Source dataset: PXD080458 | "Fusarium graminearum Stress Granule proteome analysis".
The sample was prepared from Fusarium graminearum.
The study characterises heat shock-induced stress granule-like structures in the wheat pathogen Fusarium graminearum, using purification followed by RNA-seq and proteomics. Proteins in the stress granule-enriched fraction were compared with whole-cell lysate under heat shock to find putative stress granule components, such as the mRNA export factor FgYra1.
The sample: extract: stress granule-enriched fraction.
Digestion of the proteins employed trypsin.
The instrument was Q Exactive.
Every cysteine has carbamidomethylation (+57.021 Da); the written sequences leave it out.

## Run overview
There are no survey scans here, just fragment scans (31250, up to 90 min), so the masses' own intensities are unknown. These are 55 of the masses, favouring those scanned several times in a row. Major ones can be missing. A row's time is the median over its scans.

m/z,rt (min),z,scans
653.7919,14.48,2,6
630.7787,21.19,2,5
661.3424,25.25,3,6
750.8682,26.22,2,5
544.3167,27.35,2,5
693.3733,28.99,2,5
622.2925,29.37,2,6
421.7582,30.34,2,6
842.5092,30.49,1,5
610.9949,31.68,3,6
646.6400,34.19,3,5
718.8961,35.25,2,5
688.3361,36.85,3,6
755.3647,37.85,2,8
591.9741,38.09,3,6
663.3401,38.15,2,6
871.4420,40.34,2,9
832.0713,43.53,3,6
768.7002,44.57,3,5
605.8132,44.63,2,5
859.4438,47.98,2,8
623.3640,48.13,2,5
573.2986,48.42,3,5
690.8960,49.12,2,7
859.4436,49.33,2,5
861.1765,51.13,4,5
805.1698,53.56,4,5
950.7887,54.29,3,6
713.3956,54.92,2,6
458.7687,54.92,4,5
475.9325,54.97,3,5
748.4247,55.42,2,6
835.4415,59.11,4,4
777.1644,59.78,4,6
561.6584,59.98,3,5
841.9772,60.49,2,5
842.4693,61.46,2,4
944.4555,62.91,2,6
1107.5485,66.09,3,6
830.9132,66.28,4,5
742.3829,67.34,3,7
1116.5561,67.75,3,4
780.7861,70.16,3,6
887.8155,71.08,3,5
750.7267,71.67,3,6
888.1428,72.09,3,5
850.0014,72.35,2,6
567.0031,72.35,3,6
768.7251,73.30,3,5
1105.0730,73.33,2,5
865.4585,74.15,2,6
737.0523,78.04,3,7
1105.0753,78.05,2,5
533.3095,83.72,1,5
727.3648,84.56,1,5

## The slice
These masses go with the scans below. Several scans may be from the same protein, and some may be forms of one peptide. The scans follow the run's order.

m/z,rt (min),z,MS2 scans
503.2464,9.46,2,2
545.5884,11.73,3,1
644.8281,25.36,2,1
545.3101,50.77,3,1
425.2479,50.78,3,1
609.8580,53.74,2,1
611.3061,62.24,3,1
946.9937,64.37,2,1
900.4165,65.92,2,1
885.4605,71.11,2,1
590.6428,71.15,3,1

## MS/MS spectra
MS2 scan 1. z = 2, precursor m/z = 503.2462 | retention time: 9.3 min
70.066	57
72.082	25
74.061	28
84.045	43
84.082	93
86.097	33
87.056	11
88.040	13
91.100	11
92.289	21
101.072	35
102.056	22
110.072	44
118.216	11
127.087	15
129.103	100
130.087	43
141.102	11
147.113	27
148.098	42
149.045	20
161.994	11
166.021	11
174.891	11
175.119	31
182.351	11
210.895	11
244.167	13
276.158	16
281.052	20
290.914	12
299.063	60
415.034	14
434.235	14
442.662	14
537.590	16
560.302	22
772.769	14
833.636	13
Fragment ions: no ion series assigned
First choice: not identified

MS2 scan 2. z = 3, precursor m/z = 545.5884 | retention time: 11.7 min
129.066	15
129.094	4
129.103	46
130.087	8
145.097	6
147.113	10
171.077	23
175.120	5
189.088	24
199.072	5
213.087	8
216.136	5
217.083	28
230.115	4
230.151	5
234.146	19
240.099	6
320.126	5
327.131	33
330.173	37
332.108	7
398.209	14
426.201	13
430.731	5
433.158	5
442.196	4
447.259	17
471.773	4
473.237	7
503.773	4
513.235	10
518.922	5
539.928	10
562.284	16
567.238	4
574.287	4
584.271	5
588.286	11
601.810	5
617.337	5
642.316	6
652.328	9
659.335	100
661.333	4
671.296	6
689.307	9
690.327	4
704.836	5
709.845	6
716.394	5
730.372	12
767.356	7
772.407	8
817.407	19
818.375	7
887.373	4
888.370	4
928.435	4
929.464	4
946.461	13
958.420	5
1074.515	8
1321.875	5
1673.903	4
Fragment ions:
129.103,y1-H2O
130.087,y1-NH3
147.113,y1
189.088,a2
199.072,b2-H2O
213.087,internal PD
216.136,y2-H2O
217.083,b2
230.151,internal TK
234.146,y2
327.131,internal PDN
330.173,y6++
332.108,b3
426.201,internal PDNV
433.158,b4
447.259,y4
473.237,internal DTKQ
513.235,internal PDNVS
562.284,y5
601.810,y11++
642.316,y6-NH3
652.328,y12++
659.335,y6
671.296,b6-H2O
689.307,b6
709.845,y13++
730.372,y7
767.356,y14++
817.407,y8
887.373,b8-H2O
888.370,b8-NH3
928.435,y9-H2O
946.461,y9
958.420,b9-H2O
1074.515,y10
First choice: TDDTKQESAPDNVSK, secure, 99%
From: Pre-mRNA-splicing factor SYF2 (FUG_LOCUS103948, A0A2H3FMU8, Gibberella zeae)

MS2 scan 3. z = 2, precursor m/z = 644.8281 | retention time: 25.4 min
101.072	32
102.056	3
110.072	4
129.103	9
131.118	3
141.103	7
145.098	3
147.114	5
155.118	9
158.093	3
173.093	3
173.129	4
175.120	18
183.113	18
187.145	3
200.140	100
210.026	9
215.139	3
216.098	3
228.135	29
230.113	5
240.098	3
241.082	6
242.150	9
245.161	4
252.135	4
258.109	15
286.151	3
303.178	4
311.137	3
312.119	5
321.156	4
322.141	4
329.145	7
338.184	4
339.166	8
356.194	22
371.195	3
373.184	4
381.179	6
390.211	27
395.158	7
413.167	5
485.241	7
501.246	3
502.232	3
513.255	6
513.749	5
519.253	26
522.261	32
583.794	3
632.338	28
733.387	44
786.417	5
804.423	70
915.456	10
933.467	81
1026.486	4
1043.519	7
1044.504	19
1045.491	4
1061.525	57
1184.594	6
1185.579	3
Fragment ions:
101.072,imm(Q)
102.056,imm(E)
145.098,internal AT-CO
158.093,y1-NH3
173.093,internal AT
175.120,y1
187.145,internal TL-CO
200.140,a2
215.139,internal TL
216.098,internal SQ
228.135,b2
230.113,internal QE-CO
240.098,internal QE-H2O
242.150,internal LQ
258.109,internal QE
286.151,y2-NH3
303.178,y2
311.137,internal QEA-H2O
329.145,internal QEA
338.184,b3-H2O
339.166,b3-NH3
356.194,b3
371.195,internal LQE
373.184,y3-NH3
390.211,y3
485.241,b4
501.246,y4-H2O
502.232,y4-NH3
519.253,y4
522.261,y9-H2O++
632.338,y5
733.387,y6
786.417,y7-H2O
804.423,y7
915.456,y8-H2O
933.467,y8
1043.519,y9-H2O
1044.504,y9-NH3
1061.525,y9
First choice: NLQEATLESQR, secure, 99%
From: Pre-mRNA-splicing factor SYF2 (FUG_LOCUS103948, A0A2H3FMU8, Gibberella zeae)

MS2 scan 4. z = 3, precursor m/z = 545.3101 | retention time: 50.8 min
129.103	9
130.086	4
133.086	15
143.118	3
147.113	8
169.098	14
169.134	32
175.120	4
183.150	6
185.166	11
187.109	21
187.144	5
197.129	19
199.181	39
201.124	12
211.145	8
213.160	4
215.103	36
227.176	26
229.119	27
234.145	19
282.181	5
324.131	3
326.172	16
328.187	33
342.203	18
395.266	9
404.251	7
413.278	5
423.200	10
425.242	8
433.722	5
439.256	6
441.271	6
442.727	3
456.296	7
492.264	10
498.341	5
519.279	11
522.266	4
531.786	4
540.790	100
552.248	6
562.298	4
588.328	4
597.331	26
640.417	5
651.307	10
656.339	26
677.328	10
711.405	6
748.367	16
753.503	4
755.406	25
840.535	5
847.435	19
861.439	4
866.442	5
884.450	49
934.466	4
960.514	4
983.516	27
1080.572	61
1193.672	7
Fragment ions:
129.103,y1-H2O
130.086,y1-NH3
147.113,y1
169.134,internal PV-CO
183.150,internal LP-CO
187.109,a2
197.129,internal PV
199.181,internal LI-CO
201.124,internal DL-CO
211.145,internal LP
215.103,b2
227.176,internal LI
229.119,internal DL
234.145,y2
324.131,internal HDA
326.172,internal PVE
328.187,b3
342.203,internal DLI
404.251,y4
413.278,a4
423.200,internal VHDA
425.242,internal PVEV
433.722,y8-H2O++
439.256,internal LPVE
441.271,b4
442.727,y8++
492.264,y9++
519.279,y5
531.786,y10-H2O++
540.790,y10++
562.298,internal PVEVH
588.328,y11-H2O++
597.331,y11++
656.339,y6
677.328,internal PVEVHD
755.406,y7
866.442,y8-H2O
884.450,y8
983.516,y9
1080.572,y10
First choice: VDLILPVEVHDAVSK, secure, 99%
From: Chromosome 1, complete genome (FGRAMPH1_01T06681, A0A1C3YIW5, Gibberella zeae)

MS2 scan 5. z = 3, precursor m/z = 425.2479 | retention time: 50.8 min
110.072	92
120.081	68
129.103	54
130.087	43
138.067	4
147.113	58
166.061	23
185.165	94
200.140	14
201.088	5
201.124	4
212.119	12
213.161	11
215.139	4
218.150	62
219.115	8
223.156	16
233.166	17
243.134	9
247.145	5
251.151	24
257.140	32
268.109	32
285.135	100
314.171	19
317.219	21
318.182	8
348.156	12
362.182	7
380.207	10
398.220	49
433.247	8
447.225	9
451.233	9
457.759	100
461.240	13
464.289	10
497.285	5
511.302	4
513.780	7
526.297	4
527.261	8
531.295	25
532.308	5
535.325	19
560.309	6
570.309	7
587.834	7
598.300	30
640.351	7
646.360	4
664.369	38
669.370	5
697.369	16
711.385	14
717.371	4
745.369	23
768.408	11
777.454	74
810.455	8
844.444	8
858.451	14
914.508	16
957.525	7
Fragment ions:
110.072,imm(H)
120.081,imm(F)
129.103,y1-H2O
130.087,y1-NH3
147.113,y1
185.165,a2
200.140,y2-H2O
201.088,internal EA
201.124,y2-NH3
213.161,b2
215.139,internal LE-CO
218.150,y2
219.115,internal AF
223.156,internal HL-CO
243.134,internal LE
247.145,internal FV
251.151,internal HL
257.140,internal FH-CO
285.135,internal FH
314.171,internal LEA
317.219,y3
318.182,internal AFV
348.156,internal EAF
398.220,internal IFH
447.225,internal EAFV
451.233,internal HLEA
457.759,y8++
461.240,internal LEAF
464.289,y4
497.285,b4
511.302,internal IFHL
527.261,internal FHLE
531.295,y9++
535.325,y5
587.834,y10++
646.360,y6-H2O
664.369,y6
777.454,y7
810.455,b7
914.508,y8
957.525,b8
First choice: VIFHLEAFVAK, secure, 99%
From: Replication factor C subunit 5 (FUG_LOCUS431687, A0A2H3FDZ2, Gibberella zeae)

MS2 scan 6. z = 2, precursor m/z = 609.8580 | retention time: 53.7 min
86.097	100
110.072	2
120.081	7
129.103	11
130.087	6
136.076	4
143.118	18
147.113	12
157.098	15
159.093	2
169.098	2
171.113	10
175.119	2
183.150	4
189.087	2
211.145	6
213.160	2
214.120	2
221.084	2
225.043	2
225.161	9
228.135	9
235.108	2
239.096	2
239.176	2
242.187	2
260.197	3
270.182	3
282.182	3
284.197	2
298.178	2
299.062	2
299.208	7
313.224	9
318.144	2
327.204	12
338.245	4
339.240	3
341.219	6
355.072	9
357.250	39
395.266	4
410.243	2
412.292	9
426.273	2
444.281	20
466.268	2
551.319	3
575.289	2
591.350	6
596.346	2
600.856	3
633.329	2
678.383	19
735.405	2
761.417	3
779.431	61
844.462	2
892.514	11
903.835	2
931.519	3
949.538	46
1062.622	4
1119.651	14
Fragment ions:
86.097,imm(L/I)
120.081,imm(F)
129.103,a2
130.087,y1-NH3
143.118,internal GL-CO
147.113,y1
157.098,b2
171.113,internal GL
183.150,internal PL-CO
189.087,internal TS
211.145,internal PL
228.135,internal GLG
235.108,internal SF
242.187,a3
260.197,y2
270.182,b3
284.197,internal LGI
298.178,internal SPL
299.208,a4
327.204,b4
339.240,y3-H2O
341.219,internal GLGI
357.250,y3
426.273,y4-H2O
444.281,y4
466.268,y9-H2O++
551.319,y11-H2O++
591.350,y5
600.856,prec-H2O++
678.383,y6
761.417,y7-H2O
779.431,y7
844.462,b9-H2O
892.514,y8
931.519,y9-H2O
949.538,y9
1062.622,y10
1119.651,y11
First choice: VGLGITSFSPLK, secure, 99%
From: Zn(2)-C6 fungal-type domain-containing protein (MDCFG202_LOCUS142942, A0A9N8NHQ7, Gibberella zeae)

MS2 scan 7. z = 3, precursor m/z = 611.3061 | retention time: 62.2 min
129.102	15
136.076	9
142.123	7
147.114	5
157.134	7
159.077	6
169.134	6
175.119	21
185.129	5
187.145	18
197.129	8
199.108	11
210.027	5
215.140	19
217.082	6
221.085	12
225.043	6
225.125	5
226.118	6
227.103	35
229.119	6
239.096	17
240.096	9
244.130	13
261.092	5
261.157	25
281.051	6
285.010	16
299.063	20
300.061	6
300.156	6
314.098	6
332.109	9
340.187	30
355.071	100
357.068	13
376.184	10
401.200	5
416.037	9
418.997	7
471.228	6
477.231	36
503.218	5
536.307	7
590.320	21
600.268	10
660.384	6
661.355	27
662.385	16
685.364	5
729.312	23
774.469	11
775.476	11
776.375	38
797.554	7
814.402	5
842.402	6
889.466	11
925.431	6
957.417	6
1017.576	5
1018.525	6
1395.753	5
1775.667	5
Fragment ions:
129.102,y1-H2O
147.114,y1
187.145,a2
197.129,b2-H2O
215.140,b2
244.130,y2-NH3
261.157,y2
300.156,internal IDA
340.187,internal PEI
376.184,y3
471.228,internal PEIM
477.231,y4
503.218,internal EIME
536.307,b5-H2O
590.320,y5
600.268,internal PEIME
661.355,y6
685.364,b6
729.312,internal PEIMEE
776.375,y7
814.402,b7
889.466,y8
925.431,b8-H2O
1018.525,y9
First choice: LTPEIMEEIDAITDNK, secure, 99%
From: Zn(2)-C6 fungal-type domain-containing protein (MDCFG202_LOCUS142942, A0A9N8NHQ7, Gibberella zeae)

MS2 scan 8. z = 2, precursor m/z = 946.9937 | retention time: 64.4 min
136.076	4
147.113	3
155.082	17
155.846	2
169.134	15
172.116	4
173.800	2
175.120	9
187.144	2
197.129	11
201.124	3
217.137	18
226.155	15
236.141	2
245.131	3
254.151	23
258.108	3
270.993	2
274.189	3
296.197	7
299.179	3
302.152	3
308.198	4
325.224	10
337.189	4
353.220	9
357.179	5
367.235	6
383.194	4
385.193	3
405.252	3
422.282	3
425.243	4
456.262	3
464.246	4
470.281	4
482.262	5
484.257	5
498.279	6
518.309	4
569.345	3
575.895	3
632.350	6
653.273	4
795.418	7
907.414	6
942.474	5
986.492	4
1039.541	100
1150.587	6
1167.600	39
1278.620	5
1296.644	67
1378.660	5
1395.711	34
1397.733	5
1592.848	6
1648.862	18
Fragment ions:
136.076,imm(Y)
155.082,internal GP
169.134,internal PV-CO
175.120,y1
197.129,internal PV
217.137,a2
245.131,b2
254.151,internal GPV
258.108,internal EQ
274.189,y2
296.197,internal PVV
302.152,b3
353.220,internal GPVV
357.179,internal VEQ
367.235,internal IGPV
425.243,internal PVVE
470.281,a5
498.279,b5
518.309,y4
632.350,y5
653.273,internal PFYNM
795.418,y6
942.474,y7
1039.541,y8
1150.587,y9-NH3
1167.600,y9
1278.620,y10-H2O
1296.644,y10
1378.660,y11-NH3
1395.711,y11
1648.862,y14
First choice: MIGPVVEQPFYNMLVR, secure, 99%
From: Zn(2)-C6 fungal-type domain-containing protein (MDCFG202_LOCUS142942, A0A9N8NHQ7, Gibberella zeae)

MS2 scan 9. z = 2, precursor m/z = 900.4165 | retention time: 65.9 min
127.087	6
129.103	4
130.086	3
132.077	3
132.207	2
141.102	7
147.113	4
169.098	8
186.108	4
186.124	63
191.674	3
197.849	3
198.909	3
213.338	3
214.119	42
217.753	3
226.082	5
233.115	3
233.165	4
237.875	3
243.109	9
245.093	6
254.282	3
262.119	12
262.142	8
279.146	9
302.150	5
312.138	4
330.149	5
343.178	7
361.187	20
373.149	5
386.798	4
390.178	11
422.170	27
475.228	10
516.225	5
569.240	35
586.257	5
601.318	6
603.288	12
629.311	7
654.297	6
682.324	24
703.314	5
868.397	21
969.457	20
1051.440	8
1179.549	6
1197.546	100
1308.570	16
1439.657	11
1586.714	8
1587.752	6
Fragment ions:
129.103,y1-H2O
130.086,y1-NH3
147.113,y1
186.124,a2
214.119,b2
243.109,internal NQ
262.119,internal FN
262.142,y2
312.138,internal PMT-H2O
330.149,internal PMT
343.178,b3-H2O
361.187,b3
390.178,internal FNQ
422.170,y3
475.228,b4
516.225,internal PMTW
569.240,y4
586.257,b5-NH3
603.288,b5
629.311,internal PMTWL
654.297,y10-H2O++
682.324,y5
868.397,y6
969.457,y7
1197.546,y9
1308.570,y10-NH3
1439.657,y11
1586.714,y12
First choice: NVFNQPMTWLFCDK, secure, 99%
From: Chromosome 1, complete genome (FGRAMPH1_01T06681, A0A1C3YIW5, Gibberella zeae)

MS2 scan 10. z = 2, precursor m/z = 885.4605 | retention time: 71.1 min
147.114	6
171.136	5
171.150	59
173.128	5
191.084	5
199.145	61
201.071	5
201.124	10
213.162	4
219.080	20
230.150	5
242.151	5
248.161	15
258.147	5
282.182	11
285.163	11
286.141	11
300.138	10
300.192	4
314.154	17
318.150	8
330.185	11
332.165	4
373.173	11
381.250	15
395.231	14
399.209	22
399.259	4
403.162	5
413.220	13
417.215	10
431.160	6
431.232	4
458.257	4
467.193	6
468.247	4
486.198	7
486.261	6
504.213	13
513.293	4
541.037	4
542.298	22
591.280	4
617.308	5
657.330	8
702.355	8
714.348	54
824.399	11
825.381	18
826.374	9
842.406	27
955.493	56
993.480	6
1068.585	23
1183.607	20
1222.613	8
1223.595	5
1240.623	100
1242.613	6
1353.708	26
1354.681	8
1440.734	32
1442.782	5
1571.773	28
Fragment ions:
147.114,y1
171.150,a2
173.128,internal SL-CO
191.084,internal MS-CO
199.145,b2
201.071,internal MS-H2O
201.124,internal SL
219.080,internal MS
230.150,y2-H2O
242.151,internal LQ
248.161,y2
258.147,internal SLG
286.141,internal LGD
300.138,internal VMS-H2O
314.154,internal MSL-H2O
318.150,internal VMS
330.185,b3
332.165,internal MSL
373.173,internal SLGD
395.231,y3
399.209,b4-H2O
417.215,b4
431.232,internal VMSL
467.193,internal GDFF
542.298,y4
657.330,y5
702.355,b7
714.348,y6
824.399,y7-H2O
825.381,y7-NH3
842.406,y7
955.493,y8
1068.585,y9
1183.607,y10
1222.613,y11-H2O
1223.595,y11-NH3
1240.623,y11
1353.708,y12
1440.734,y13
1571.773,y14
First choice: VVMSLGDILQGDFFTK, secure, 99%
From: Chromosome 1, complete genome (FGRAMPH1_01T06681, A0A1C3YIW5, Gibberella zeae)

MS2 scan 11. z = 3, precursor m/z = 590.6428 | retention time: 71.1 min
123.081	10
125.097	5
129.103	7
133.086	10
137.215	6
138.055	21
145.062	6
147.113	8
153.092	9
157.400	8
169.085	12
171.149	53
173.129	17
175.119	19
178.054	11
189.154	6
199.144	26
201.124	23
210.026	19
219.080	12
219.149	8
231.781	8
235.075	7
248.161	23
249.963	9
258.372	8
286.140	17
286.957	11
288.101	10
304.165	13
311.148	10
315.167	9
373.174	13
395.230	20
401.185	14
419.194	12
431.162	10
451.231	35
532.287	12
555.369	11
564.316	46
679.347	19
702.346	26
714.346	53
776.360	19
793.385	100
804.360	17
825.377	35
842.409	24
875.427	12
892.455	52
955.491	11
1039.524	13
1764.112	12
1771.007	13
Same neutral mass as scan 10, at another charge and at about the same time. Recurring here: that scan's b2, b7, y1, y2, y3, y6, y7 and y8.
Fragment ions:
129.103,y1-H2O
147.113,y1
171.149,a2
199.144,b2
248.161,y2
286.140,internal LGD
373.174,internal SLGD
395.230,y3
702.346,b7
714.346,y6
825.377,y7-NH3
842.409,y7
955.491,y8
First choice: VVMSLGDILQGDFFTK, secure, 99%
From: Chromosome 1, complete genome (FGRAMPH1_01T06681, A0A1C3YIW5, Gibberella zeae)
Probably mixed in: AM(+15.99)SILNSFVNDIFER/3 at m/z 591.29, with y1 175.119, b2 219.080, y2 304.165, b4 419.194, y3 451.231, y4 564.316, y5 679.347, y6 793.385, y7 892.455, y8 1039.524

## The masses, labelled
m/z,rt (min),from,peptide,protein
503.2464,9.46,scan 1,unknown,-
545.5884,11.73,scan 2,TDDTKQESAPDNVSK,Pre-mRNA-splicing factor SYF2 (A0A2H3FMU8)
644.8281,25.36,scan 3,NLQEATLESQR,Pre-mRNA-splicing factor SYF2 (A0A2H3FMU8)
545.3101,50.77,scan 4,VDLILPVEVHDAVSK,"Chromosome 1, complete genome (A0A1C3YIW5)"
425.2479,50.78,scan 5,VIFHLEAFVAK,Replication factor C subunit 5 (A0A2H3FDZ2)
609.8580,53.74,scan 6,VGLGITSFSPLK,Zn(2)-C6 fungal-type domain-containing protein (A0A9N8NHQ7)
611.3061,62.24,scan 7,LTPEIMEEIDAITDNK,Zn(2)-C6 fungal-type domain-containing protein (A0A9N8NHQ7)
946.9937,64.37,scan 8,MIGPVVEQPFYNMLVR,Zn(2)-C6 fungal-type domain-containing protein (A0A9N8NHQ7)
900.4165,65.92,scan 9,NVFNQPMTWLFCDK,"Chromosome 1, complete genome (A0A1C3YIW5)"
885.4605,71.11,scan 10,VVMSLGDILQGDFFTK,"Chromosome 1, complete genome (A0A1C3YIW5)"
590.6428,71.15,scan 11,VVMSLGDILQGDFFTK,"Chromosome 1, complete genome (A0A1C3YIW5)"

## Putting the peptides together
- Scans 2 and 3: 2 peptides of Pre-mRNA-splicing factor SYF2 (FUG_LOCUS103948, A0A2H3FMU8, Gibberella zeae). These scans cover residues 15-29 and 51-61 of its 273 residues.
- Scans 4, 9, 10 and 11: 3 peptides of Chromosome 1, complete genome (FGRAMPH1_01T06681, A0A1C3YIW5, Gibberella zeae). These scans cover residues 49-63, 77-92 and 178-191 of its 263 residues.
- Scans 6, 7 and 8: 3 peptides of Zn(2)-C6 fungal-type domain-containing protein (MDCFG202_LOCUS142942, A0A9N8NHQ7, Gibberella zeae). These scans cover residues 788-803, 817-828 and 931-946 of its 955 residues.